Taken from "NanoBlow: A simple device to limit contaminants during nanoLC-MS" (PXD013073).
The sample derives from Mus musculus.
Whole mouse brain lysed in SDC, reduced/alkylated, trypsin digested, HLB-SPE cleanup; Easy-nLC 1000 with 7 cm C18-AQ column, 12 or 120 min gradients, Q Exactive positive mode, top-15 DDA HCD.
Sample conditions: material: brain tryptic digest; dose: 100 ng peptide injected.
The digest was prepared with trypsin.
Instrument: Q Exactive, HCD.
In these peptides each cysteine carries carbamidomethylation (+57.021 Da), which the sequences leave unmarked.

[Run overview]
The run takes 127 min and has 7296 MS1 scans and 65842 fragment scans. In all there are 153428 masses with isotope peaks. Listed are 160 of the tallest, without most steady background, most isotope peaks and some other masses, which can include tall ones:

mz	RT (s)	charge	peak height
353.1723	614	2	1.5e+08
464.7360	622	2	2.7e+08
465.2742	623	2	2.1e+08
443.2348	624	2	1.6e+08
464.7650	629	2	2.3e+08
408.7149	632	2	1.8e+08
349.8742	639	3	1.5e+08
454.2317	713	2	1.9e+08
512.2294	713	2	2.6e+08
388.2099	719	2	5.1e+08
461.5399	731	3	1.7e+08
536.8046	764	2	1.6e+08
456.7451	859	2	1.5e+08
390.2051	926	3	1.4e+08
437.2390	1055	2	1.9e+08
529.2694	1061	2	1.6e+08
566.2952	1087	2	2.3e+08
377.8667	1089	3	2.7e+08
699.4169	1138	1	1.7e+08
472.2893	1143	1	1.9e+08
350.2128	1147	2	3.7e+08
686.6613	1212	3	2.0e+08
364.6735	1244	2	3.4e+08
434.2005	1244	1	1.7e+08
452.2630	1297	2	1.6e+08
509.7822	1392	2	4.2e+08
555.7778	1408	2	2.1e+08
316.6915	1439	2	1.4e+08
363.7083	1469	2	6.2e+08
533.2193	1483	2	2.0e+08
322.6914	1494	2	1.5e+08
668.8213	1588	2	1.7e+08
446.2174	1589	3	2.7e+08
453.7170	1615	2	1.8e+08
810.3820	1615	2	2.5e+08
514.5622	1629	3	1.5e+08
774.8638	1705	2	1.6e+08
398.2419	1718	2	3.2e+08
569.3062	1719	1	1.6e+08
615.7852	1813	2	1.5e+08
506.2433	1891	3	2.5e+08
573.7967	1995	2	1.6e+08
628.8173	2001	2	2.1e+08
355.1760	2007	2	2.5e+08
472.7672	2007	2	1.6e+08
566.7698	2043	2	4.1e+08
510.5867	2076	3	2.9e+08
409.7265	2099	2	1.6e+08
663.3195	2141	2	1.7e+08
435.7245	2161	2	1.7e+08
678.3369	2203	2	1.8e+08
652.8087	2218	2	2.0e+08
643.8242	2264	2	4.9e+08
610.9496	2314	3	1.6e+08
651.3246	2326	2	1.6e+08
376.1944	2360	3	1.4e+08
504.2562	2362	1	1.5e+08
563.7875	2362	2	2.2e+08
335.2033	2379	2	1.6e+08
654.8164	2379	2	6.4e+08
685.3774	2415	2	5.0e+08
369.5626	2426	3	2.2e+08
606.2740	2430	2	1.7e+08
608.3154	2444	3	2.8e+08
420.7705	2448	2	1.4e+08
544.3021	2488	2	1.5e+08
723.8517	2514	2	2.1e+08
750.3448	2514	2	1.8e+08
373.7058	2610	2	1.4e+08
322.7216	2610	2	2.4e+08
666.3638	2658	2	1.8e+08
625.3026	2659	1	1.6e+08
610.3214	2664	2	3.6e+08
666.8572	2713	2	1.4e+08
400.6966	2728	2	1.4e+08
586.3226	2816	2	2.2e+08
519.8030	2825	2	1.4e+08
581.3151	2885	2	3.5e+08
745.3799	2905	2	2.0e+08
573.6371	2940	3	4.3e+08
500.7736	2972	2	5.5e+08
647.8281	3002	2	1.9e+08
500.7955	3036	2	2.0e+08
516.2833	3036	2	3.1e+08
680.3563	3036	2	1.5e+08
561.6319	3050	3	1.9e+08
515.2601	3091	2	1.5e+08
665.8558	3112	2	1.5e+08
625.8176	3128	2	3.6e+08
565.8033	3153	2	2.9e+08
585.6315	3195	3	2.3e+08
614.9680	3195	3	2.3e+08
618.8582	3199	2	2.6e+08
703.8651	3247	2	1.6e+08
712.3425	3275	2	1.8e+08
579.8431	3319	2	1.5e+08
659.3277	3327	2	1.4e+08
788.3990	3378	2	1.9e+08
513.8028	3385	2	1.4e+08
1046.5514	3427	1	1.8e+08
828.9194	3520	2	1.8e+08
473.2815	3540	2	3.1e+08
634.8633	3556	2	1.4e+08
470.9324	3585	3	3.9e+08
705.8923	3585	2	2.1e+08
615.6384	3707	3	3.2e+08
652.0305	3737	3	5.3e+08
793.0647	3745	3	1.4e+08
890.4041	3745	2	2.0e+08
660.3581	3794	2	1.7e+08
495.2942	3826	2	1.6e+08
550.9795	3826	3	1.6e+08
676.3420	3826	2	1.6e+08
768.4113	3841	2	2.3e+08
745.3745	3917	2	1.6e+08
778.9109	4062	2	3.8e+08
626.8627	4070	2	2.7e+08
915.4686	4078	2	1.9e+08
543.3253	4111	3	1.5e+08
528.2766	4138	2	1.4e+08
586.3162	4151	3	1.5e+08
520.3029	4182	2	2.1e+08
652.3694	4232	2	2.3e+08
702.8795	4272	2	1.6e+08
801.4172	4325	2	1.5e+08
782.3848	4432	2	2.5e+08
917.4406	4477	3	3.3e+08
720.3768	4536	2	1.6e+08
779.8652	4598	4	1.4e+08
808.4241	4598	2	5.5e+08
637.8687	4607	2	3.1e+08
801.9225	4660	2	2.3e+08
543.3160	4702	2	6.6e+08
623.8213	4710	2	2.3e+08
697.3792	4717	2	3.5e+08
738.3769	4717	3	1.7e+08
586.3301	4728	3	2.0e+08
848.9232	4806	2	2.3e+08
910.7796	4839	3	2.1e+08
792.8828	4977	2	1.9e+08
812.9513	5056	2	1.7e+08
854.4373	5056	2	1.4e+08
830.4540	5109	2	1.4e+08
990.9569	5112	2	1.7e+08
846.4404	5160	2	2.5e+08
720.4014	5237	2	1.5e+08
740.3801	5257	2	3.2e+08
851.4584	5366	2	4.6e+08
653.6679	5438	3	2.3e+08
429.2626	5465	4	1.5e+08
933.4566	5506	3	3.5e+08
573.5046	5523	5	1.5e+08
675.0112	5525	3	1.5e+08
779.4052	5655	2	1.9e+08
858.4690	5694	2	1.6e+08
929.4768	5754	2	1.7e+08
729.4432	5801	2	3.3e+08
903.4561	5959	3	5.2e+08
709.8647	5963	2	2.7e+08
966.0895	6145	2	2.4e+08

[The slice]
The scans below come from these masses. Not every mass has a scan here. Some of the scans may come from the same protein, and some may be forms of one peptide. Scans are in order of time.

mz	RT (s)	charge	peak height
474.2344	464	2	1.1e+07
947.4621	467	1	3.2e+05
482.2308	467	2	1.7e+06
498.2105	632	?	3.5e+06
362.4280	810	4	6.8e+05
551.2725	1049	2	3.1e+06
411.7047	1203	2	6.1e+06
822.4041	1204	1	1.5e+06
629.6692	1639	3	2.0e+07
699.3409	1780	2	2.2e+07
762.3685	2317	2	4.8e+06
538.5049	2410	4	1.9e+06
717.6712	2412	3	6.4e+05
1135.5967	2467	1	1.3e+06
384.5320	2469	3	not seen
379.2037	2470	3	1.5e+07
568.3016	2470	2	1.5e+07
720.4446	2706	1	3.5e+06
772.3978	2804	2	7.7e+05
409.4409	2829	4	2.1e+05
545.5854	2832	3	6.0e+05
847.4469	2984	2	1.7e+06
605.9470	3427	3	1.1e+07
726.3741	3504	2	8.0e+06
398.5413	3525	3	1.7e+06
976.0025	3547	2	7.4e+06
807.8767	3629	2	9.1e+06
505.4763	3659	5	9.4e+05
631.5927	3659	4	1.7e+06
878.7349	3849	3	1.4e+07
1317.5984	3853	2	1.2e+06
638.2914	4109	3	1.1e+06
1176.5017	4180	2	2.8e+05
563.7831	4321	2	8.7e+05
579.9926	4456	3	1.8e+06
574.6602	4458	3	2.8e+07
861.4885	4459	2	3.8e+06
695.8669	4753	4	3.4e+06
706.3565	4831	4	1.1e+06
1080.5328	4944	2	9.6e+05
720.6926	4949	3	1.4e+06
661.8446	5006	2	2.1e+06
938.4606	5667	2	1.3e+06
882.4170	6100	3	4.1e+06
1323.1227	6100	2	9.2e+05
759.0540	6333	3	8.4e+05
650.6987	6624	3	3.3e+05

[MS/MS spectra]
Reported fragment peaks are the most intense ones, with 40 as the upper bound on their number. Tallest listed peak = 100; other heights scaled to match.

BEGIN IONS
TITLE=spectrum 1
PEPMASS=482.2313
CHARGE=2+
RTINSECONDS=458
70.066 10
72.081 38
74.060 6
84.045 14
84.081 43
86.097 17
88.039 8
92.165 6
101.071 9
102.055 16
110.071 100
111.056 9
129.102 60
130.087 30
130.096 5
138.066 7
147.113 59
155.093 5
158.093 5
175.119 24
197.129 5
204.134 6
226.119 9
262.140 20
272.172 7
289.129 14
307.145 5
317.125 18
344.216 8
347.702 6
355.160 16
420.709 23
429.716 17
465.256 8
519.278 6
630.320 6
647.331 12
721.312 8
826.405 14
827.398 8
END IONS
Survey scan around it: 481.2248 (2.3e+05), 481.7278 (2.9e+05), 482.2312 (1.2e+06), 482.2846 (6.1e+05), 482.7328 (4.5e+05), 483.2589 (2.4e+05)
Fragment assignments: 147.11 [y1 +K], 262.14 [y2 +D], 519.28 [y5 +GTV], 647.33 [y6 +Q], 317.13 [b2 +H(ox)Y], 129.10 [y1-H2O], 130.09 [y1-NH3], 289.13 [a2], 72.08 [immonium V], 74.06 [immonium T], 84.05 [immonium Q-NH3], 84.08 [immonium K-NH3], 88.04 [immonium D], 101.07 [immonium Q], 110.07 [immonium H]
Call: H(ox)YQGTVDK (0.30)
From: Syntaxin-binding protein 1 (Stxbp1, O08599), if the peptide is right

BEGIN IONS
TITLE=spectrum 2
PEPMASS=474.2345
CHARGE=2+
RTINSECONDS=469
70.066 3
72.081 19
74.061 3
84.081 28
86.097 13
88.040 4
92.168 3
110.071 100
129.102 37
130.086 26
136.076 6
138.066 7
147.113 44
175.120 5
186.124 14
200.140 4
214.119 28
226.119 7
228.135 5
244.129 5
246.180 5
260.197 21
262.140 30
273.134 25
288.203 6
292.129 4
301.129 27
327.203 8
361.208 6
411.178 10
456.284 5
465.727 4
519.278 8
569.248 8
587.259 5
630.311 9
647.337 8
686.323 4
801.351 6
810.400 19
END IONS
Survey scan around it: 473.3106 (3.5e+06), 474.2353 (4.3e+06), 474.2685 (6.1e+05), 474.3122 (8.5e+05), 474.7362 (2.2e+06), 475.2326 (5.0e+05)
Fragment assignments: 147.11 [y1 +K], 262.14 [y2 +D], 361.21 [y3 +V], 519.28 [y5 +GT], 647.34 [y6 +Q], 810.40 [y7 +Y], 301.13 [b2 +HY], 587.26 [b5 +QGT], 686.32 [b6 +V], 801.35 [b7 +D], 129.10 [y1-H2O], 130.09 [y1-NH3], 244.13 [y2-H2O], 630.31 [y6-NH3], 411.18 [b3-H2O], 569.25 [b5-H2O], 273.13 [a2], 292.13 [internal YQ], 72.08 [immonium V], 74.06 [immonium T], 84.08 [immonium K-NH3], 88.04 [immonium D], 110.07 [immonium H], 136.08 [immonium Y]
Call: HYQGTVDK (0.99)
From: Syntaxin-binding protein 1 (Stxbp1, O08599)

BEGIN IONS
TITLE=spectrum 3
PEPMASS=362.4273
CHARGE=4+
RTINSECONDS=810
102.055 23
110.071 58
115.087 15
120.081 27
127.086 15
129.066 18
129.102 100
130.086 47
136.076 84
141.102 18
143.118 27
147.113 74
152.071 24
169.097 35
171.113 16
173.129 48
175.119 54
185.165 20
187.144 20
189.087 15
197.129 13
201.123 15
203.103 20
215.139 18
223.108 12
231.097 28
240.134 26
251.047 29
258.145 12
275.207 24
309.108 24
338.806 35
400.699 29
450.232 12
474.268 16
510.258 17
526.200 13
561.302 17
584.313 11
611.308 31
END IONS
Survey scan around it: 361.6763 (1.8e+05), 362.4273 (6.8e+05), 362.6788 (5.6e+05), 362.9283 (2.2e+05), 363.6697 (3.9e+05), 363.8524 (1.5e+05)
Fragment assignments: 147.11 [y1 +K], 275.21 [y2 +K], 584.31 [y5 +HGD], 400.70 [y7²⁺ +SE], 450.23 [y8²⁺ +V], 129.10 [y1-H2O], 130.09 [y1-NH3], 240.13 [internal AVS-H2O], 258.15 [internal AVS], 102.06 [immonium E], 110.07 [immonium H], 136.08 [immonium Y]
Call: YEP(ox)AAVSEHGDKK (0.30)
From: Sodium/potassium-transporting ATPase subunit alpha-1 (Atp1a1, Q8VDN2), if the peptide is right

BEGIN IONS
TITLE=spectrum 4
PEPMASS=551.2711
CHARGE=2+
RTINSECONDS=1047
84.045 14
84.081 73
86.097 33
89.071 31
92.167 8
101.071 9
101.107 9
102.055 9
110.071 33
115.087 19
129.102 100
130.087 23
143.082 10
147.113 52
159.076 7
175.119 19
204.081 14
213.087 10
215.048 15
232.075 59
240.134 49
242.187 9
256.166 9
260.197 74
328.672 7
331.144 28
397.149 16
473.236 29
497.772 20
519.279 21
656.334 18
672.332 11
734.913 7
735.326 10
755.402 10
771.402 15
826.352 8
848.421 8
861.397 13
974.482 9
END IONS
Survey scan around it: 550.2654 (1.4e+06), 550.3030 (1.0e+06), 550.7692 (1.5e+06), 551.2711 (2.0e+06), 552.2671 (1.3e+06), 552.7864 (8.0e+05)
Fragment assignments: 147.11 [y1 +K], 260.20 [y2 +L], 519.28 [y5 +GSD], 672.33 [y6 +H(ox)], 771.40 [y7 +V], 232.08 [b2 +AC], 331.14 [b3 +V], 129.10 [y1-H2O], 130.09 [y1-NH3], 242.19 [y2-H2O], 204.08 [a2], 84.08 [immonium K-NH3], 86.10 [immonium L/I], 101.11 [immonium K], 110.07 [immonium H]
Call: ACVVH(ox)GSDLK (0.45)
From: Sodium/potassium-transporting ATPase subunit alpha-1 (Atp1a1, Q8VDN2) (or a close relative), if the peptide is right

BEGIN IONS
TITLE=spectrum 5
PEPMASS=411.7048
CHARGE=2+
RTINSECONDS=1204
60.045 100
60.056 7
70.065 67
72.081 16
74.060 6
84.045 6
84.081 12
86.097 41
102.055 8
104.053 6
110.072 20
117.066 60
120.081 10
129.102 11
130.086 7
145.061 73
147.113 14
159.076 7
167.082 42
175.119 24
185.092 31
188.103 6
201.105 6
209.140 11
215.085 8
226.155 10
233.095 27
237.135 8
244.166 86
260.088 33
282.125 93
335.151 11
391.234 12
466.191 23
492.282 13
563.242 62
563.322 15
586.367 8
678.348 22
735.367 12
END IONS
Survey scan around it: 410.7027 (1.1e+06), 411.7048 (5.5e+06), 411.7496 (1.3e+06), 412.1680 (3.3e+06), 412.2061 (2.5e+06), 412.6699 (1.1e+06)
Fragment assignments: 147.11 [y1 +K], 244.17 [y2 +P], 391.23 [y3 +F], 492.28 [y4 +T], 563.32 [y5 +A], 678.35 [y6 +D], 735.37 [y7 +G], 145.06 [b2 +SG], 260.09 [b3 +D], 129.10 [y1-H2O], 130.09 [y1-NH3], 226.16 [y2-H2O], 60.05 [a1], 117.07 [a2], 70.07 [immonium P], 74.06 [immonium T], 84.08 [immonium K-NH3], 120.08 [immonium F]
Call: SGDATFPK (0.99)
From: Neurotrimin (Ntm, Q99PJ0)

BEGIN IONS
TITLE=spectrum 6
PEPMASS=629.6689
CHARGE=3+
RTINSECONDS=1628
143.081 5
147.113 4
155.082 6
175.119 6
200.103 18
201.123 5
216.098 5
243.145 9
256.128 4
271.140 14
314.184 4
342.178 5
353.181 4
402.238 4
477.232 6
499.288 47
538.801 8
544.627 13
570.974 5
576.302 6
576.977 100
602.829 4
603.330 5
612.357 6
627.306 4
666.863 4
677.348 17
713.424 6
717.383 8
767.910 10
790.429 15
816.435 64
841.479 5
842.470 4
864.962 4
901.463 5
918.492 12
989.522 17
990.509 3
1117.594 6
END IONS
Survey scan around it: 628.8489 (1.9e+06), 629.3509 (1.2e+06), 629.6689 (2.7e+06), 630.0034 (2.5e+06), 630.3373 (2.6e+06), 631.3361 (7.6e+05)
Fragment assignments: 175.12 [y1 +R], 155.08 [b2 +PG], 256.13 [b3 +T], 353.18 [b4 +P]
Call: PGTPKGAGMTGQGGLARSSR via the M+1 peak (0.30)

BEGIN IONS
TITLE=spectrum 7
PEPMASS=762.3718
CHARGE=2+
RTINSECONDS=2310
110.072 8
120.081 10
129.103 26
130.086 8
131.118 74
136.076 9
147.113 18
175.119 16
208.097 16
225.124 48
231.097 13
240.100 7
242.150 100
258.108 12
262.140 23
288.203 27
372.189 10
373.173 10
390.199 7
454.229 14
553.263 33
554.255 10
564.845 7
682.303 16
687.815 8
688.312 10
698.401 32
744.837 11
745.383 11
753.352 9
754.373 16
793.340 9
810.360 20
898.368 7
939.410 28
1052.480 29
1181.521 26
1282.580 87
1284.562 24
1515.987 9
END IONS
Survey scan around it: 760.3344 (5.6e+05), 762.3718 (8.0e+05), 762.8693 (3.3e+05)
Fragment assignments: 147.11 [y1 +K], 262.14 [y2 +D], 390.20 [y3 +Q], 553.26 [y4 +Y], 682.30 [y5 +E], 810.36 [y6 +Q], 939.41 [y7 +E], 1052.48 [y8 +L], 1181.52 [y9 +E], 1282.58 [y10 +T], 242.15 [b2 +LQ], 129.10 [y1-H2O], 130.09 [y1-NH3], 372.19 [y3-H2O], 373.17 [y3-NH3], 793.34 [y6-NH3], 225.12 [b2-NH3], 454.23 [b4-H2O], 753.35 [p-H2O²⁺], 231.10 [internal TE], 240.10 [internal EQ-H2O], 258.11 [internal EQ], 136.08 [immonium Y]
Call: LQTELEQEYQDK (0.99)
From: 1-phosphatidylinositol 4,5-bisphosphate phosphodiesterase beta-1 (Plcb1, Q9Z1B3)

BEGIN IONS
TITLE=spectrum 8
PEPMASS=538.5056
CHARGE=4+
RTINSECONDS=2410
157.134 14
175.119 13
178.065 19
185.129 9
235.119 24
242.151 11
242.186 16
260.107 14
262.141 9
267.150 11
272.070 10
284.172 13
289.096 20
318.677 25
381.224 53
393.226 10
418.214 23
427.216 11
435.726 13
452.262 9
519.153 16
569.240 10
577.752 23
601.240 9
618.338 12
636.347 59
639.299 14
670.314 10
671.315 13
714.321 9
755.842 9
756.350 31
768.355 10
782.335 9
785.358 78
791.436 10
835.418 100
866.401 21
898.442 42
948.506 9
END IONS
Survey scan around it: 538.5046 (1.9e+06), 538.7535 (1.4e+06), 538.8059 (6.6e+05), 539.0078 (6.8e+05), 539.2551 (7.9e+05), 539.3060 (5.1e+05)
Fragment assignments: 284.17 [y2 +HK], 381.22 [y3 +P], 452.26 [y4 +A], 636.35 [y6 +PS], 318.68 [y6²⁺], 866.40 [y8 +DD], 577.75 [y10²⁺ +CQ], 185.13 [b2 +AL], 393.23 [b4 +AH], 671.32 [b6 +YD], 785.36 [b7 +N], 898.44 [b8 +I], 618.34 [y6-H2O], 569.24 [y10-NH3²⁺], 157.13 [a2], 235.12 [internal PH], 260.11 [internal VC], 289.10 [internal CQ], 519.15 [internal CQDD]
Call: ALAHYDNIVCQDDPSAPHK (0.99)
From: Chondroitin sulfate proteoglycan 5 (Cspg5, Q71M36)

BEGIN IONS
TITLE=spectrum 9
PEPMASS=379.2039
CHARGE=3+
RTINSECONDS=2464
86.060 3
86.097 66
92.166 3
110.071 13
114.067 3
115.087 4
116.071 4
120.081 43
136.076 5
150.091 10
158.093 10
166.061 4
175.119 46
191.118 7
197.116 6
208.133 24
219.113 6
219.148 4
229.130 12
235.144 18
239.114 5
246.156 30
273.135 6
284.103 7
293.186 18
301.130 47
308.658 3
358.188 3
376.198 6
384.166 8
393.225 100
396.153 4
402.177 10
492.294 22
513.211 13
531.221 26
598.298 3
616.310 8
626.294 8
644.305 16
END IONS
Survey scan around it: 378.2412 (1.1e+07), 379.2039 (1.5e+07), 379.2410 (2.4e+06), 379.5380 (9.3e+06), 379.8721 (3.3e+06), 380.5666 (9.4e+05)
Fragment assignments: 175.12 [y1 +R], 246.16 [y2 +A], 393.23 [y3 +F], 197.12 [y3²⁺], 492.29 [y4 +V], 301.13 [b2 +YH], 402.18 [b3 +T], 531.22 [b4 +E], 644.31 [b5 +I], 158.09 [y1-NH3], 229.13 [y2-NH3], 376.20 [y3-NH3], 384.17 [b3-H2O], 513.21 [b4-H2O], 626.29 [b5-H2O], 273.14 [a2], 616.31 [a5], 191.12 [internal FA-CO], 219.11 [internal FA], 239.11 [internal HT], 86.10 [immonium L/I], 110.07 [immonium H], 120.08 [immonium F], 136.08 [immonium Y]
Call: YHTEIVFAR (0.99)
From: Sodium/potassium-transporting ATPase subunit alpha-1 (Atp1a1, Q8VDN2)

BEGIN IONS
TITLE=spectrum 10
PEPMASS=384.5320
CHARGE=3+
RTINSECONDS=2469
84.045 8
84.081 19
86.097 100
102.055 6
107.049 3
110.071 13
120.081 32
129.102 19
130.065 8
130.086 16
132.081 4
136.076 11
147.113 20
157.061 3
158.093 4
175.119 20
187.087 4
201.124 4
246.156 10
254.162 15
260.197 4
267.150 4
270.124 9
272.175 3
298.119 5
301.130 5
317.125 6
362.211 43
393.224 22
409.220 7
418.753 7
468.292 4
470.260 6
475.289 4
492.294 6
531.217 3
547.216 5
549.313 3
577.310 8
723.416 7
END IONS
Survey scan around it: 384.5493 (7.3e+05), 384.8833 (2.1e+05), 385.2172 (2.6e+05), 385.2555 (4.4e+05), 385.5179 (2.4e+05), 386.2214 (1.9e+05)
Relative to scan 9, this peptide measures about 15.98 Da heavier. Shared peaks include scan 9's y1, y2, y3 and y4. Moved by the same mass: scan 9's b4 to 547.22.
Fragment assignments: 175.12 [y1 +R], 246.16 [y2 +A], 393.22 [y3 +F], 492.29 [y4 +V], 317.13 [b2 +YH(ox)], 547.22 [b4 +TE], 158.09 [y1-NH3], 84.05 [immonium E-H2O], 86.10 [immonium L/I], 102.06 [immonium E], 110.07 [immonium H], 120.08 [immonium F], 136.08 [immonium Y]
Call: YH(ox)TEIVFAR (0.70)
From: Sodium/potassium-transporting ATPase subunit alpha-1 (Atp1a1, Q8VDN2), if the peptide is right

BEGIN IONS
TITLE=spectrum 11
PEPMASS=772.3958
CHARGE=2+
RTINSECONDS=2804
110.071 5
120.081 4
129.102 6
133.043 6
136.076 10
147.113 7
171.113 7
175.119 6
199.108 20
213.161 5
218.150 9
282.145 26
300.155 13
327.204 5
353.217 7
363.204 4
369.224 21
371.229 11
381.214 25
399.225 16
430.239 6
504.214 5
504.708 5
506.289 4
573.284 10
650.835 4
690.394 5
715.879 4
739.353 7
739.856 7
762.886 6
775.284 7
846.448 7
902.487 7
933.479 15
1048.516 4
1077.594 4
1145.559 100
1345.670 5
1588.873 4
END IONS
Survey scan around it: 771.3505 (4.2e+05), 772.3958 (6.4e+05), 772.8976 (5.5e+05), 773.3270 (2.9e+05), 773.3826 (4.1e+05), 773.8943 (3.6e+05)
Fragment assignments: 175.12 [y1 +R], 430.24 [y4 +GPT], 846.45 [y8], 933.48 [y9 +S], 1048.52 [y10 +D], 1145.56 [y11 +P], 573.28 [y11²⁺], 1345.67 [y13 +TV], 199.11 [b2 +TP], 300.16 [b3 +T], 399.23 [b4 +V], 282.15 [b3-H2O], 381.21 [b4-H2O], 171.11 [a2], 371.23 [a4], 136.08 [immonium Y]
Call: TPTVPDSPGYVGPTR (0.99)
From: Protein MTSS 2 (Mtss2, Q6P9S0)

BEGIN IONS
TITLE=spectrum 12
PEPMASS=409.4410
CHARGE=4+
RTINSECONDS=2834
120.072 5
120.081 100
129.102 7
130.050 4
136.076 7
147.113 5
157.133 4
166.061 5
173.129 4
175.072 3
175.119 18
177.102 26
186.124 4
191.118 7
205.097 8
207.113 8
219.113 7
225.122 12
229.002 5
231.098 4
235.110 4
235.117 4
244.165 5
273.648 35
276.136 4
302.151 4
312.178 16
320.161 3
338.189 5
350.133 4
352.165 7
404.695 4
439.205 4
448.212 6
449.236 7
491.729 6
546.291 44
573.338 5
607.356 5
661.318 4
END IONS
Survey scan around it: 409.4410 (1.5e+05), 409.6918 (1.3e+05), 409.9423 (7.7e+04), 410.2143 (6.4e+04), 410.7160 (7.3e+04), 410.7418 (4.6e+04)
Fragment assignments: 175.12 [y1 +R], 312.18 [y2 +H], 449.24 [y3 +H], 225.12 [y3²⁺], 546.29 [y4 +P], 273.65 [y4²⁺], 661.32 [y5 +D], 404.70 [y6²⁺ +F], 448.21 [y7²⁺ +S], 491.73 [y8²⁺ +S], 205.10 [b2 +GF], 352.17 [b3 +F], 439.21 [y7-H2O²⁺], 177.10 [a2], 175.07 [internal SS], 191.12 [internal FA-CO], 207.11 [internal SF-CO], 219.11 [internal FA], 231.10 [internal TE], 235.11 [internal SF], 235.12 [internal PH], 302.15 [internal FAT-H2O], 320.16 [internal FAT], 350.13 [internal SFD], 120.08 [immonium F]
Call: GFFATESSFDPHHR (0.99)
From: SH3 and multiple ankyrin repeat domains protein 1 (Shank1, D3YZU1)

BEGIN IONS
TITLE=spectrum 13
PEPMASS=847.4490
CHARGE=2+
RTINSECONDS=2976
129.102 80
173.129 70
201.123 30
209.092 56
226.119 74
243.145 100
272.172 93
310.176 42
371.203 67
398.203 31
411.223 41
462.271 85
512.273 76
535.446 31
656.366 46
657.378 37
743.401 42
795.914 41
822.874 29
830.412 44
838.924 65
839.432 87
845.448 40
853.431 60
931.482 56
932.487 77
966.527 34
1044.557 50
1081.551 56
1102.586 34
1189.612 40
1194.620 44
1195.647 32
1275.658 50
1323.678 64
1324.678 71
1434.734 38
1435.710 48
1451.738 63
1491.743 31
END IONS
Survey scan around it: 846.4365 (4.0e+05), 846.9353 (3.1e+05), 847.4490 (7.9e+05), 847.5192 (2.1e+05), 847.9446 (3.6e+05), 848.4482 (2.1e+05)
Fragment assignments: 310.18 [y2 +YK], 411.22 [y3 +T], 512.27 [y4 +T], 966.53 [y8], 1081.55 [y9 +D], 1323.68 [y11 +EL], 1451.74 [y12 +Q], 243.15 [b2 +NK], 371.20 [b3 +Q], 129.10 [y1-H2O], 226.12 [b2-NH3], 838.92 [p-NH3²⁺], 839.43 [p-NH3²⁺ isotope], 1324.68 [y11 isotope]
Call: NKQELDINNITTYK (0.99)
From: Calbindin (Calb1, P12658)

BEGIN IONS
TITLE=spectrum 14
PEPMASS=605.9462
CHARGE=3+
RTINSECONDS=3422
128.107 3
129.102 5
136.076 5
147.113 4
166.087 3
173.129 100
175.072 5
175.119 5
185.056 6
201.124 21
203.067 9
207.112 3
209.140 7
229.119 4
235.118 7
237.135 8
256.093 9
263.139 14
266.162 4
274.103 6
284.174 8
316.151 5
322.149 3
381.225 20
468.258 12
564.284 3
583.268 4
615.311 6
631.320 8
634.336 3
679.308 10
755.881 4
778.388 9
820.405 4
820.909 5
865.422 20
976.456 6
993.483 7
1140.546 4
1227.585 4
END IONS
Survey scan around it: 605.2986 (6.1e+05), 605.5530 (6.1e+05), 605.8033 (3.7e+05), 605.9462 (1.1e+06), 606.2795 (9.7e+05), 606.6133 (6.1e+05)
Fragment assignments: 147.11 [y1 +K], 284.17 [y2 +H], 381.23 [y3 +P], 468.26 [y4 +S], 631.32 [y5 +Y], 778.39 [y6 +F], 865.42 [y7 +S], 993.48 [y8 +Q], 1140.55 [y9 +F], 1227.59 [y10 +S], 201.12 [b2 +SL], 316.15 [b3 +D], 129.10 [y1-H2O], 266.16 [y2-H2O], 976.46 [y8-NH3], 173.13 [a2], 175.07 [internal DS-CO], 185.06 [internal DS-H2O], 203.07 [internal DS], 229.12 [internal LD], 235.12 [internal PH], 256.09 [internal DSA-H2O], 274.10 [internal DSA], 322.15 [internal SPH], 136.08 [immonium Y]
Call: SLDSADSFQSFYSPHK (0.99)
From: Syntaxin-binding protein 1 (Stxbp1, O08599)

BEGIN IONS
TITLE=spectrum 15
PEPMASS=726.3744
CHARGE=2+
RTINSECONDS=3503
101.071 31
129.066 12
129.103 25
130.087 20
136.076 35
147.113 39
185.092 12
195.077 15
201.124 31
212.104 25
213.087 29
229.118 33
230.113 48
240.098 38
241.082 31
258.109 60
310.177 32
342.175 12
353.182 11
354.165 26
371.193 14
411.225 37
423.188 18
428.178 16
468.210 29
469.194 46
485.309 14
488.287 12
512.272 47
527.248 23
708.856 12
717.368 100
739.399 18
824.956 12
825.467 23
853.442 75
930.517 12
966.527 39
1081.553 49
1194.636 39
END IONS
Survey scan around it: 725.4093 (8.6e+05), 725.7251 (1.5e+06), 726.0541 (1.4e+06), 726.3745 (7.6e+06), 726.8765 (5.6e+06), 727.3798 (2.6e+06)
Relative to scan 13, the neutral mass is about 242.15 Da lighter. The peaks in common include scan 13's y2, y3, y4, y8 and y9.
Fragment assignments: 147.11 [y1 +K], 310.18 [y2 +Y], 411.23 [y3 +T], 512.27 [y4 +T], 739.40 [y6 +NI], 853.44 [y7 +N], 966.53 [y8 +I], 1081.55 [y9 +D], 1194.64 [y10 +L], 258.11 [b2 +QE], 371.19 [b3 +L], 129.10 [y1-H2O], 130.09 [y1-NH3], 240.10 [b2-H2O], 241.08 [b2-NH3], 353.18 [b3-H2O], 354.17 [b3-NH3], 468.21 [b4-H2O], 469.19 [b4-NH3], 101.07 [a1], 230.11 [a2], 717.37 [p-H2O²⁺], 201.12 [internal LD-CO], 229.12 [internal LD], 342.18 [internal INN], 136.08 [immonium Y]
Call: QELDINNITTYK (0.99)
From: Calbindin (Calb1, P12658)

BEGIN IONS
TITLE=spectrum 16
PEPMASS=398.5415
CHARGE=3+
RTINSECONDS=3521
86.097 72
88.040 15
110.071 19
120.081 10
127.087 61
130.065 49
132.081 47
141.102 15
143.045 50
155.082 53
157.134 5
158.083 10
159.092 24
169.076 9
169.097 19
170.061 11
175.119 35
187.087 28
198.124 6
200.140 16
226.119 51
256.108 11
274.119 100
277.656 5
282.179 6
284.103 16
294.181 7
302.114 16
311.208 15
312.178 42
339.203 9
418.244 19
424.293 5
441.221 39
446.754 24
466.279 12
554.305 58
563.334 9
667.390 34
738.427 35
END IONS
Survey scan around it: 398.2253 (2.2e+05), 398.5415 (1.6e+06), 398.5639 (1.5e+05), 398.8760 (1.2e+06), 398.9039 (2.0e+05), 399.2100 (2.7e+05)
Fragment assignments: 175.12 [y1 +R], 312.18 [y2 +H], 441.22 [y3 +E], 554.31 [y4 +L], 277.66 [y4²⁺], 667.39 [y5 +L], 738.43 [y6 +A], 418.24 [y7²⁺ +P], 446.75 [y8²⁺ +G], 302.11 [b2 +DW], 284.10 [b2-H2O], 88.04 [a1], 274.12 [a2], 127.09 [internal GP-CO], 141.10 [internal PA-CO], 155.08 [internal GP], 169.10 [internal PA], 226.12 [internal GPA], 282.18 [internal PAL], 339.20 [internal GPAL], 86.10 [immonium L/I], 110.07 [immonium H], 159.09 [immonium W]
Call: DWGPALLEHR (0.99)
From: Sodium- and chloride-dependent glycine transporter 1 (Slc6a9, P28571)

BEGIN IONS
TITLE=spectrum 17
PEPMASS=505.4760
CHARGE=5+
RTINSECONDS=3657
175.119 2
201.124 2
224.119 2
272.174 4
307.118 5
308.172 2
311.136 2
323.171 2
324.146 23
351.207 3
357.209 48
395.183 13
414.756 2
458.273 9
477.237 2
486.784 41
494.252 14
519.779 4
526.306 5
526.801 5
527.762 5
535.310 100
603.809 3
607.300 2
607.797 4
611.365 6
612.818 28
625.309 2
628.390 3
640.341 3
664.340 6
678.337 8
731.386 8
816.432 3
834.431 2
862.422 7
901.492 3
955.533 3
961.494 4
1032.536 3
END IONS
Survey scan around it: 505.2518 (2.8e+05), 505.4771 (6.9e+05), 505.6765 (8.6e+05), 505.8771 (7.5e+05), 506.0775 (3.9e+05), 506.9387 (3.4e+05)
Fragment assignments: 175.12 [y1 +R], 272.17 [y2 +P], 628.39 [y5 +SLR], 414.76 [y7²⁺ +SI], 458.27 [y8²⁺ +S], 486.78 [y9²⁺ +G], 535.31 [y10²⁺ +P], 357.21 [y10³⁺], 324.15 [b2 +WH], 395.18 [b3 +A], 494.25 [b4 +V], 477.24 [b8²⁺], 527.76 [b9²⁺ +T], 612.82 [b11²⁺ +LG], 678.34 [b12²⁺ +M], 611.37 [y5-NH3], 955.53 [y9-NH3], 526.31 [y10-H2O²⁺], 526.80 [y10-NH3²⁺], 603.81 [b11-H2O²⁺], 201.12 [internal SI], 308.17 [internal HAV], 323.17 [internal PPQ]
Call: WHAVPPQHTLGMVPGSSISLRPR (0.99)
From: Chondroitin sulfate proteoglycan 5 (Cspg5, Q71M36)

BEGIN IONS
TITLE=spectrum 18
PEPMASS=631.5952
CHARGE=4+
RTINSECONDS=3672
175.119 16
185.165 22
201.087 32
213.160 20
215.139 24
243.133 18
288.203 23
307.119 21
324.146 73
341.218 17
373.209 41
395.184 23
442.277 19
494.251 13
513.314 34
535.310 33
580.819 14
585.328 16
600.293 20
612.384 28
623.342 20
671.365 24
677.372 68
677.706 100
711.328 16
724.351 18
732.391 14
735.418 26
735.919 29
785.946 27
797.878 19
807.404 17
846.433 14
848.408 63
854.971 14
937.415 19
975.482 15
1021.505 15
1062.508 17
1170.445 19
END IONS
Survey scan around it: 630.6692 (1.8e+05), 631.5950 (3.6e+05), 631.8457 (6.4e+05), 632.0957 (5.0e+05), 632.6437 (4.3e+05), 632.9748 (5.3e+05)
The same neutral mass as scan 17, in a different charge state and at about the same time. Shared peaks include scan 17's b2, b3, b4, y1 and y10²⁺.
Fragment assignments: 175.12 [y1 +R], 535.31 [y10²⁺], 735.42 [y14²⁺], 785.95 [y15²⁺ +T], 677.37 [y19³⁺], 324.15 [b2 +WH], 395.18 [b3 +A], 494.25 [b4 +V], 677.71 [y19³⁺ isotope], 735.92 [y14²⁺ isotope]
Call: WHAVPPQHTLGMVPGSSISLRPR (0.90)
From: Chondroitin sulfate proteoglycan 5 (Cspg5, Q71M36)

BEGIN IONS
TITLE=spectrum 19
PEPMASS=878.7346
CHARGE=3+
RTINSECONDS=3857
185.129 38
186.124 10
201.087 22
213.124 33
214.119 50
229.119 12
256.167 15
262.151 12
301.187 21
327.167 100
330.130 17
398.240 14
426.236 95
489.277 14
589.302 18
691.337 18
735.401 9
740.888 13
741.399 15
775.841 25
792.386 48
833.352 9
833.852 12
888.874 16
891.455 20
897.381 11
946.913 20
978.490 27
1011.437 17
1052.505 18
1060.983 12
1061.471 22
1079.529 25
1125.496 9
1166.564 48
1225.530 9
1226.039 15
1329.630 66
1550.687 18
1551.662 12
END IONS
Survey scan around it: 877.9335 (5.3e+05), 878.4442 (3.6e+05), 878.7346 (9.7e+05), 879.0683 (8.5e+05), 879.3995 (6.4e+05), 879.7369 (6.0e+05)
Fragment assignments: 301.19 [y3 +PGK], 735.40 [y6 +FMR], 1052.51 [y9 +GEM], 1550.69 [y14], 775.84 [y14²⁺], 833.35 [y15²⁺ +D], 897.38 [y16²⁺ +Q], 946.91 [y17²⁺ +V], 1011.44 [y18²⁺ +E], 1060.98 [y19²⁺ +V], 1125.50 [y20²⁺ +E], 1225.53 [y22²⁺ +AE], 185.13 [b2 +AL], 256.17 [b3 +A], 186.12 [y2-H2O], 888.87 [y16-NH3²⁺], 330.13 [internal AEE], 833.85 [y15²⁺ isotope], 1226.04 [y22²⁺ isotope]
Call: ALAEEVEVQDGPNDDGEMFMRPGK (0.99)
From: Cytochrome c1, heme protein, mitochondrial (Cyc1, Q9D0M3)

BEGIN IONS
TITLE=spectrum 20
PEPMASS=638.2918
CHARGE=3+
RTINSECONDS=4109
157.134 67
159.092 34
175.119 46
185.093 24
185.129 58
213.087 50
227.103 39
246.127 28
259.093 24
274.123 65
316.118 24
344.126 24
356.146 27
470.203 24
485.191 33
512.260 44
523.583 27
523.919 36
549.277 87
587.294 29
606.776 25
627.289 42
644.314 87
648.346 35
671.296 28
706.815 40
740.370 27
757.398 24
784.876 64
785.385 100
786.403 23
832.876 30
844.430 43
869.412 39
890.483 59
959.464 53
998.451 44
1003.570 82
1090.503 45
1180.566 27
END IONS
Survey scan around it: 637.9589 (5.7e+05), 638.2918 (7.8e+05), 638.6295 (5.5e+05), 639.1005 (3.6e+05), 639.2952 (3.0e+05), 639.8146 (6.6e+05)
Fragment assignments: 175.12 [y1 +R], 512.26 [y4 +HAE], 627.29 [y5 +D], 740.37 [y6 +I], 869.41 [y7 +E], 998.45 [y8 +E], 606.78 [y10²⁺ +DV], 671.30 [y11²⁺ +E], 706.82 [y12²⁺ +A], 259.09 [b2 +EE]
Call: EEELAEDVEEIDHAER (0.99)
From: Plasma membrane calcium-transporting ATPase 1 (Atp2b1, G5E829)

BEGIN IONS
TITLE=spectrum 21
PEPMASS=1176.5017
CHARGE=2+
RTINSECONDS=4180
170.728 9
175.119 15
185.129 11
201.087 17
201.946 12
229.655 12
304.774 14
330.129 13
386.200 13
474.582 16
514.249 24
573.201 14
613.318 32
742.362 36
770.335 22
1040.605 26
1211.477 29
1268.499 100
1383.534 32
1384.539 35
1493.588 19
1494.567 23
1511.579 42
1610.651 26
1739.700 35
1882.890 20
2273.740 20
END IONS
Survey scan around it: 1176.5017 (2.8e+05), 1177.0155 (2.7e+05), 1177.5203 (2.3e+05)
Fragment assignments: 175.12 [y1 +R], 770.34 [y6], 1211.48 [y10], 1268.50 [y11 +G], 1383.53 [y12 +D], 1511.58 [y13 +Q], 1610.65 [y14 +V], 1739.70 [y15 +E], 185.13 [b2 +AL], 514.25 [b5 +AEE], 613.32 [b6 +V], 742.36 [b7 +E], 1493.59 [y13-H2O], 1494.57 [y13-NH3], 201.09 [internal AE], 330.13 [internal AEE], 1384.54 [y12 isotope]
Call: ALAEEVEVQDGPNDDGEMFMR (0.99)
From: Cytochrome c1, heme protein, mitochondrial (Cyc1, Q9D0M3)

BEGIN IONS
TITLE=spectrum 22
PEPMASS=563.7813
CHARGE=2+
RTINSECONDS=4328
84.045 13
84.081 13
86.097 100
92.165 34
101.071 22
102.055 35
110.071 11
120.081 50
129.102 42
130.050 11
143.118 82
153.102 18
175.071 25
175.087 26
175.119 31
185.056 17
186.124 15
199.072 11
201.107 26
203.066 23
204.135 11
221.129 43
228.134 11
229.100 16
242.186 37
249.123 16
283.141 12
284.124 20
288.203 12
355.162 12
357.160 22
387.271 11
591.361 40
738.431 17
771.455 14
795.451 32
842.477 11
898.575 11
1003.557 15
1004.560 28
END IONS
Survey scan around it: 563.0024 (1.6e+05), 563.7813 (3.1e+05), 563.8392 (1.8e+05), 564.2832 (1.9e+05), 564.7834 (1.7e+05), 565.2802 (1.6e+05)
Fragment assignments: 175.12 [y1 +R], 288.20 [y2 +L], 387.27 [y3 +V], 591.36 [y5 +GF], 738.43 [y6 +F], 795.45 [y7 +G], 203.07 [b2 +DS], 185.06 [b2-H2O], 175.07 [a2], 84.05 [immonium E-H2O], 86.10 [immonium L/I], 102.06 [immonium E], 120.08 [immonium F]
Call: DSEGFGFVLR (0.99)
From: SH3 and multiple ankyrin repeat domains protein 1 (Shank1, D3YZU1)

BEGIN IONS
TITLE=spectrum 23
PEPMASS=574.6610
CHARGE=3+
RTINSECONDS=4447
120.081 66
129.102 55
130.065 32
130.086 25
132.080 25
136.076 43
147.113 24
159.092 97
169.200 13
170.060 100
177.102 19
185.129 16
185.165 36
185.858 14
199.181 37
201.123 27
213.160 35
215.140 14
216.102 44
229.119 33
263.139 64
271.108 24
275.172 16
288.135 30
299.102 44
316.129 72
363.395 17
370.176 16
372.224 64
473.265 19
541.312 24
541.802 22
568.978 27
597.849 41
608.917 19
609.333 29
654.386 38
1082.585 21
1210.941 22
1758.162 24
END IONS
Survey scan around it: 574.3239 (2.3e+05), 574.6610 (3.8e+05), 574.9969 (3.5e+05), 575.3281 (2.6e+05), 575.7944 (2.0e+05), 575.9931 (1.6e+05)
Fragment assignments: 147.11 [y1 +K], 275.17 [y2 +Q], 372.22 [y3 +P], 473.27 [y4 +T], 541.31 [y10²⁺], 597.85 [y11²⁺ +I], 654.39 [y12²⁺ +L], 316.13 [b2 +WE], 129.10 [y1-H2O], 130.09 [y1-NH3], 288.14 [a2], 568.98 [p-NH3³⁺], 159.09 [immonium W]
Call: WEVLIGSTHILTPQK (0.99)
From: Syntaxin-binding protein 1 (Stxbp1, O08599)

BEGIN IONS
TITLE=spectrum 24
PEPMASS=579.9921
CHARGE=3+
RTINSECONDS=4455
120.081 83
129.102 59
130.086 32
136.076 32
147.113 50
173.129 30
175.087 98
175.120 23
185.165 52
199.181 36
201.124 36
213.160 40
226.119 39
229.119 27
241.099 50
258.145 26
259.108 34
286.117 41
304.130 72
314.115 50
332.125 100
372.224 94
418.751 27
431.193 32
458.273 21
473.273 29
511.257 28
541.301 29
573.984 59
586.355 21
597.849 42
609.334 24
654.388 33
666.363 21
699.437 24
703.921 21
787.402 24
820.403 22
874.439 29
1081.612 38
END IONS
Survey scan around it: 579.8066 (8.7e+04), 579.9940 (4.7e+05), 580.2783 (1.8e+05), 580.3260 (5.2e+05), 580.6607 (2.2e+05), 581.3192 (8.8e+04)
Relative to scan 23, this peptide measures about 15.99 Da heavier. The peaks in common include scan 23's y1, y3, y4, y10²⁺, y11²⁺ and y12²⁺. Shifted by that mass: scan 23's b2 to 332.13.
Fragment assignments: 147.11 [y1 +K], 372.22 [y3 +PQ], 473.27 [y4 +T], 586.36 [y5 +L], 699.44 [y6 +I], 418.75 [y7²⁺ +H], 1081.61 [y10 +GST], 541.30 [y10²⁺], 597.85 [y11²⁺ +I], 654.39 [y12²⁺ +L], 703.92 [y13²⁺ +V], 332.13 [b2 +W(ox)E], 431.19 [b3 +V], 129.10 [y1-H2O], 130.09 [y1-NH3], 258.15 [y2-NH3], 314.12 [b2-H2O], 511.26 [b9-H2O²⁺], 175.09 [a1], 304.13 [a2], 573.98 [p-H2O³⁺], 185.17 [internal VL-CO], 201.12 [internal EV-CO], 213.16 [internal VL], 226.12 [internal PQ], 229.12 [internal EV]
Call: W(ox)EVLIGSTHILTPQK (0.75)
From: Syntaxin-binding protein 1 (Stxbp1, O08599), if the peptide is right

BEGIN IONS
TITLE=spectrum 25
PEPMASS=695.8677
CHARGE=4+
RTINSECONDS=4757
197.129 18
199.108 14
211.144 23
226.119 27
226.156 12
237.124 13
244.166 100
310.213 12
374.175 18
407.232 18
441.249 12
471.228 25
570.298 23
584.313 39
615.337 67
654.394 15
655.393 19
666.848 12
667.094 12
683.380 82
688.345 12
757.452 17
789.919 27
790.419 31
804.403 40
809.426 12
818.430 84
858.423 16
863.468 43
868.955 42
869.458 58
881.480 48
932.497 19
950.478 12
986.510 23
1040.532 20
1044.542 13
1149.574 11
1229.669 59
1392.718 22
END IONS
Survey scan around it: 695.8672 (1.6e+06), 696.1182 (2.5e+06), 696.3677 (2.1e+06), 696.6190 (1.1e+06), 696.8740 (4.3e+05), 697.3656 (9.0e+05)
Fragment assignments: 244.17 [y2 +PK], 407.23 [y3 +Y], 804.40 [y6 +PYH], 932.50 [y7 +K], 1229.67 [y10 +PTV], 615.34 [y10²⁺], 1392.72 [y11 +Y], 789.92 [y13²⁺ +SV], 818.43 [y14²⁺ +G], 868.96 [y15²⁺ +T], 950.48 [y16²⁺ +Y], 197.13 [b2 +VP], 310.21 [b3 +L], 441.25 [b4 +M], 570.30 [b5 +E], 683.38 [b6 +L], 881.48 [b8 +PT], 1044.54 [b9 +Y], 226.16 [y2-H2O], 809.43 [y14-H2O²⁺], 1040.53 [y18-H2O²⁺], 863.47 [b8-H2O], 199.11 [internal PT], 211.14 [internal PL], 374.18 [internal LME], 471.23 [internal PLME], 584.31 [internal PLMEL], 790.42 [y13²⁺ isotope], 869.46 [y15²⁺ isotope]
Call: VPLMELPTYTGSVYPTVKPYHYPK (0.95)
From: A-type potassium channel modulatory protein DPP6 (Dpp6, Q9Z218)

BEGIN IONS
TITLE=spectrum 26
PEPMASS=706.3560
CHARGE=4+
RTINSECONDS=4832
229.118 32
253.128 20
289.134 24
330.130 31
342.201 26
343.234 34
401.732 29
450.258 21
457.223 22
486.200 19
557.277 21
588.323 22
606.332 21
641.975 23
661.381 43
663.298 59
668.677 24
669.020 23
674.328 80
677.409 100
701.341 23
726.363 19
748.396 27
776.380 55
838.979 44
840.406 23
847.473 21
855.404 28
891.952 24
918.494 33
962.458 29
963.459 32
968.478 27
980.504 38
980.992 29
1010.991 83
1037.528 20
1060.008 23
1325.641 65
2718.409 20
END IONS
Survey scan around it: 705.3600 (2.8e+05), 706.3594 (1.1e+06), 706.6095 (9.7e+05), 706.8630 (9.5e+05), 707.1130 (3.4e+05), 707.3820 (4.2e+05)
Fragment assignments: 663.30 [y5], 776.38 [y6 +L], 457.22 [y7²⁺ +H], 557.28 [y9²⁺ +LS], 1325.64 [y11 +PD], 962.46 [y16²⁺], 641.98 [y16³⁺], 1010.99 [y17²⁺ +P], 674.33 [y17³⁺], 606.33 [b6], 401.73 [b8²⁺ +VP], 450.26 [b9²⁺ +P], 588.32 [b6-H2O], 486.20 [internal PMQE]
Call: GPRPPTVPPPMQELPDLSHLTEEER (0.90)
From: Regulating synaptic membrane exocytosis protein 1 (Rims1, Q99NE5)

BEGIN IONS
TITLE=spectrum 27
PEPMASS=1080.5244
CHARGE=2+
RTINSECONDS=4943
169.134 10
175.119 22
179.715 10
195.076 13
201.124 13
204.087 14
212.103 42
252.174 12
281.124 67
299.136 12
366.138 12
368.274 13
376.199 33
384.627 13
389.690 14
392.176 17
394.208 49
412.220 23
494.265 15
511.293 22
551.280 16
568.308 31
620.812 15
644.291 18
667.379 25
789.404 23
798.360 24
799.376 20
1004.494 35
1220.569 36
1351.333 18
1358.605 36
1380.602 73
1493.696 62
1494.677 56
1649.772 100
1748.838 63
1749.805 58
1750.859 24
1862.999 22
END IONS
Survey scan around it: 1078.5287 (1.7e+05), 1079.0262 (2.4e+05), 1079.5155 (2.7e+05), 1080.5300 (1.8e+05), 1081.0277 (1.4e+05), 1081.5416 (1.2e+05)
Fragment assignments: 175.12 [y1 +R], 392.18 [y3 +GC], 789.40 [y7], 1004.49 [y9 +SQ], 1220.57 [y11 +TD], 1380.60 [y12 +C], 1493.70 [y13 +L], 1649.77 [y15 +GV], 1748.84 [y16 +V], 212.10 [b2 +NP], 299.14 [b3 +S], 412.22 [b4 +I], 511.29 [b5 +V], 568.31 [b6 +G], 667.38 [b7 +V], 195.08 [b2-NH3], 281.12 [b3-H2O], 394.21 [b4-H2O], 494.27 [b5-NH3], 551.28 [b6-NH3], 201.12 [internal SI]
Call: NPSIVGVLCTDSQGLNLGCR (0.90)
From: Ragulator complex protein LAMTOR5 (Lamtor5, Q9D1L9)

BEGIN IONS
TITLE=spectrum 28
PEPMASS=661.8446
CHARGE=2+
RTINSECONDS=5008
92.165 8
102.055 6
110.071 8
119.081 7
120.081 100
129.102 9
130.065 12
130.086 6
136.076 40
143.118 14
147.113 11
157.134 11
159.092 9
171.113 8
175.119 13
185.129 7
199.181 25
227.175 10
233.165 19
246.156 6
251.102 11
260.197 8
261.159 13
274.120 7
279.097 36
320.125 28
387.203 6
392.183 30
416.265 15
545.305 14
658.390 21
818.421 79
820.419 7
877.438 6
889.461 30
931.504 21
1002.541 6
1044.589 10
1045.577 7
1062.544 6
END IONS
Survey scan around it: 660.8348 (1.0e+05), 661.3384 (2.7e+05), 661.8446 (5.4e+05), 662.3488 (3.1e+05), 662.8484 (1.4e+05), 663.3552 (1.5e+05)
Fragment assignments: 175.12 [y1 +R], 246.16 [y2 +A], 416.27 [y4 +GL], 545.31 [y5 +E], 658.39 [y6 +L], 818.42 [y7 +C], 931.50 [y8 +L], 1044.59 [y9 +L], 279.10 [b2 +YD], 392.18 [b3 +L], 251.10 [a2], 143.12 [internal GL-CO], 157.13 [internal LA-CO], 171.11 [internal GL], 185.13 [internal LA], 199.18 [internal LL-CO], 227.18 [internal LL], 274.12 [internal LC], 102.06 [immonium E], 136.08 [immonium Y]
Call: YDLLCLEGLAR (0.99)
From: Phenylalanine--tRNA ligase beta subunit (Farsb, Q9WUA2)

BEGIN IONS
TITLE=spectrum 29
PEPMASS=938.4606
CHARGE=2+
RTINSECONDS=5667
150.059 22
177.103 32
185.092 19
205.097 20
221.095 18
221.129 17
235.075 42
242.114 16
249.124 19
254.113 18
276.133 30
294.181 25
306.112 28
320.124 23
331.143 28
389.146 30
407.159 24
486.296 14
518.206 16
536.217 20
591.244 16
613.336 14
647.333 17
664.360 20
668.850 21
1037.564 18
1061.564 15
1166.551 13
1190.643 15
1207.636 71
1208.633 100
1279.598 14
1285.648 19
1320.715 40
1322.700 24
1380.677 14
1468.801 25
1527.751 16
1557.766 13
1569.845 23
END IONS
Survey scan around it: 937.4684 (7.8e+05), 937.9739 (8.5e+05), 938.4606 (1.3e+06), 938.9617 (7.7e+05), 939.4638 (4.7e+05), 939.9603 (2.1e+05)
Fragment assignments: 150.06 [y1 +M], 221.10 [y2 +A], 1285.65 [y11], 205.10 [b2 +GF], 320.12 [b3 +D], 591.24 [b6 +PSS], 1166.55 [b11], 1380.68 [b13 +LT], 1527.75 [b14 +F], 331.14 [y3-H2O], 177.10 [a2]
Call: GFDPSSPVLHELTFQAM (0.98)
From: Syntaxin-binding protein 1 (Stxbp1, O08599)

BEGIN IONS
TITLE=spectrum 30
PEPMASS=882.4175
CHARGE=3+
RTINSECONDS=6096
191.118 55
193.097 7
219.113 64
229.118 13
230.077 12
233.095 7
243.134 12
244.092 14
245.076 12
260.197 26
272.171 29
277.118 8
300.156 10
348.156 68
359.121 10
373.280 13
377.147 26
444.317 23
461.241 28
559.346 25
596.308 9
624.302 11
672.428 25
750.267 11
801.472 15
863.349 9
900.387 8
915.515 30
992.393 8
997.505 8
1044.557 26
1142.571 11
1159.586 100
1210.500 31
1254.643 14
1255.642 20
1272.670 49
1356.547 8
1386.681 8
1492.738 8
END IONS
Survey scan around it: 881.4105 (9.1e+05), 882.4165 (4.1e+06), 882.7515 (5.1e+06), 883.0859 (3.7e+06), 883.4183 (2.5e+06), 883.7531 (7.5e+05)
Fragment assignments: 260.20 [y2 +LK], 373.28 [y3 +L], 444.32 [y4 +A], 559.35 [y5 +D], 672.43 [y6 +L], 801.47 [y7 +E], 915.52 [y8 +N], 1044.56 [y9 +E], 1159.59 [y10 +D], 1272.67 [y11 +I], 219.11 [b2 +AF], 348.16 [b3 +E], 461.24 [b4 +L], 624.30 [b5 +Y], 1210.50 [b11], 1255.64 [y11-NH3], 1356.55 [b12-NH3], 191.12 [a2], 596.31 [a5], 229.12 [internal ID], 243.13 [internal EL], 244.09 [internal DQ], 245.08 [internal DE], 277.12 [internal FE], 300.16 [internal LDA], 359.12 [internal DQD]
Call: AFELYDQDGNGYIDENELDALLK (0.99)
From: Calbindin (Calb1, P12658)

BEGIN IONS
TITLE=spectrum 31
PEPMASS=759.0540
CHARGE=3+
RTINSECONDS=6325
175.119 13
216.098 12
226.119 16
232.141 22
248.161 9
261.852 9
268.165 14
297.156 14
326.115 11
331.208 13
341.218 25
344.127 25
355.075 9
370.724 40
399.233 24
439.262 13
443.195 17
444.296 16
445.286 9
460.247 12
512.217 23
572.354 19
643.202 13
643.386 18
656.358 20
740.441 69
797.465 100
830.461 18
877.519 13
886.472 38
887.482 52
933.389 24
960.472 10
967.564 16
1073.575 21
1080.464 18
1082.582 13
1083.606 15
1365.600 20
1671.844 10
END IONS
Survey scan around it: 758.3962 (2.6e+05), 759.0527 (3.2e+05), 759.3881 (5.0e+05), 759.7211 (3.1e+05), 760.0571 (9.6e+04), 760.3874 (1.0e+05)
Fragment assignments: 175.12 [y1 +R], 232.14 [y2 +G], 331.21 [y3 +V], 444.30 [y4 +L], 572.35 [y5 +Q], 643.39 [y6 +A], 740.44 [y7 +P], 370.72 [y7²⁺], 797.47 [y8 +G], 399.23 [y8²⁺], 967.56 [y10 +GL], 1082.58 [y11 +D], 933.39 [b9], 1080.46 [b10 +F], 1365.60 [b13 +LDG], 216.10 [internal SQ], 226.12 [internal GPA], 268.17 [internal LGP], 297.16 [internal PAQ], 341.22 [internal QLV]
Call: VGPDSQFSDFLDGLGPAQLVGR (0.99)
From: Regulating synaptic membrane exocytosis protein 1 (Rims1, Q99NE5)

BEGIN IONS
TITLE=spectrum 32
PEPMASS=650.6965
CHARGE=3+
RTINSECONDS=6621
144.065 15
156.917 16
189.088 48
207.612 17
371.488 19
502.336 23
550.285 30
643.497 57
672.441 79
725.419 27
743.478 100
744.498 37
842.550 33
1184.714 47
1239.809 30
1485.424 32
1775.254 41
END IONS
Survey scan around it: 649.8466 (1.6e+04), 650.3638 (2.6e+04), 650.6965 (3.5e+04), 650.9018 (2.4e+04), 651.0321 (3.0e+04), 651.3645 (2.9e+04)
Fragment assignments: 502.34 [y4], 672.44 [y6 +GL], 743.48 [y7 +A], 842.55 [y8 +V], 189.09 [a2], 550.29 [internal PALHM]
Call: DTPALHMPPFVAGLTLLR via the M+1 peak (0.60)
From: Protein phosphatase 1 regulatory subunit 17 (Ppp1r17, Q9Z2E4), if the peptide is right

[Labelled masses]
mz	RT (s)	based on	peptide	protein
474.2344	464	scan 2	HYQGTVDK	Stxbp1
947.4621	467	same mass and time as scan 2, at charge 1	HYQGTVDK	Stxbp1
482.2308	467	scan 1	H(ox)YQGTVDK (only a guess)	Stxbp1, if the peptide is right
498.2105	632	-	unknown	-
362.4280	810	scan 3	YEP(ox)AAVSEHGDKK (only a guess)	Atp1a1, if the peptide is right
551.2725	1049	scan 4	ACVVH(ox)GSDLK (only a guess)	Atp1a1 (or a close relative), if the peptide is right
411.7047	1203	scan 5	SGDATFPK	Ntm
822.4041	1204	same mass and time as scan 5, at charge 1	SGDATFPK	Ntm
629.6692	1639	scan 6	PGTPKGAGMTGQGGLARSSR via the M+1 peak (only a guess)	-
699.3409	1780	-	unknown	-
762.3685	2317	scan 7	LQTELEQEYQDK	Plcb1
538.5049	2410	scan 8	ALAHYDNIVCQDDPSAPHK	Cspg5
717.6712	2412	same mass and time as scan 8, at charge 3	ALAHYDNIVCQDDPSAPHK	Cspg5
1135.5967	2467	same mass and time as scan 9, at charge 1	YHTEIVFAR	Atp1a1
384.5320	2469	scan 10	YH(ox)TEIVFAR (uncertain)	Atp1a1, if the peptide is right
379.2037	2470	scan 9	YHTEIVFAR	Atp1a1
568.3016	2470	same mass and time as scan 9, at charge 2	YHTEIVFAR	Atp1a1
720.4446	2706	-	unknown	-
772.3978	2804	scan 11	TPTVPDSPGYVGPTR	Mtss2
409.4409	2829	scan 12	GFFATESSFDPHHR	Shank1
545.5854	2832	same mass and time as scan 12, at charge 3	GFFATESSFDPHHR	Shank1
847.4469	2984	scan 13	NKQELDINNITTYK	Calb1
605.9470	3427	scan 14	SLDSADSFQSFYSPHK	Stxbp1
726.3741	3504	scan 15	QELDINNITTYK	Calb1
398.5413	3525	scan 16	DWGPALLEHR	Slc6a9
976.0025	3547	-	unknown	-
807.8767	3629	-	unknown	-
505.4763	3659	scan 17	WHAVPPQHTLGMVPGSSISLRPR	Cspg5
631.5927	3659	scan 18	WHAVPPQHTLGMVPGSSISLRPR	Cspg5
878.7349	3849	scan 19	ALAEEVEVQDGPNDDGEMFMRPGK	Cyc1
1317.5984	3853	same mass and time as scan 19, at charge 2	ALAEEVEVQDGPNDDGEMFMRPGK	Cyc1
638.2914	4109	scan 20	EEELAEDVEEIDHAER	Atp2b1
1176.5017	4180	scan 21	ALAEEVEVQDGPNDDGEMFMR	Cyc1
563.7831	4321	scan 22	DSEGFGFVLR	Shank1
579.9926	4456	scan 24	W(ox)EVLIGSTHILTPQK (uncertain)	Stxbp1, if the peptide is right
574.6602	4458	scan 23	WEVLIGSTHILTPQK	Stxbp1
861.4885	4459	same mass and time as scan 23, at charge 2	WEVLIGSTHILTPQK	Stxbp1
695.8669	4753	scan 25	VPLMELPTYTGSVYPTVKPYHYPK	Dpp6
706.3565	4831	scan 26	GPRPPTVPPPMQELPDLSHLTEEER	Rims1
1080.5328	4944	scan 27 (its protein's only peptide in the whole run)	NPSIVGVLCTDSQGLNLGCR	Lamtor5 (rests on one peptide)
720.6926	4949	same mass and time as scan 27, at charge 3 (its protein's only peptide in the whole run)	NPSIVGVLCTDSQGLNLGCR	Lamtor5 (rests on one peptide)
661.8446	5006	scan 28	YDLLCLEGLAR	Farsb
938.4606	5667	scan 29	GFDPSSPVLHELTFQAM	Stxbp1
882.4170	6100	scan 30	AFELYDQDGNGYIDENELDALLK	Calb1
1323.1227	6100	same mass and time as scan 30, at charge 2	AFELYDQDGNGYIDENELDALLK	Calb1
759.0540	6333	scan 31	VGPDSQFSDFLDGLGPAQLVGR	Rims1
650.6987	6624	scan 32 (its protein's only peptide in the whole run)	DTPALHMPPFVAGLTLLR via the M+1 peak (uncertain)	Ppp1r17, if the peptide is right (rests on one peptide)

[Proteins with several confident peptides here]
- Scans 2, 14, 23 and 29: 4 peptides of Syntaxin-binding protein 1 (Stxbp1, O08599). These scans cover residues 146-161, 236-252, 357-364 and 563-577 of its 594 residues. Scans 1 and 24 may belong here too.
- Scans 8, 17 and 18: 2 peptides of Chondroitin sulfate proteoglycan 5 (Cspg5, Q71M36). These scans cover residues 320-342 and 503-521 of its 566 residues.
- Scans 12 and 22: 2 peptides of SH3 and multiple ankyrin repeat domains protein 1 (Shank1, D3YZU1). These scans cover residues 670-679 and 862-875 of its 2167 residues.
- Scans 13, 15 and 30: 3 peptides of Calbindin (Calb1, P12658). These scans cover residues 194-216 and 222-235 of its 261 residues.
- Scans 19 and 21: 2 peptides of Cytochrome c1, heme protein, mitochondrial (Cyc1, Q9D0M3). These scans cover residues 147-170 of its 325 residues.
- Scans 26 and 31: 2 peptides of Regulating synaptic membrane exocytosis protein 1 (Rims1, Q99NE5). These scans cover residues 9-33 and 1281-1302 of its 1463 residues.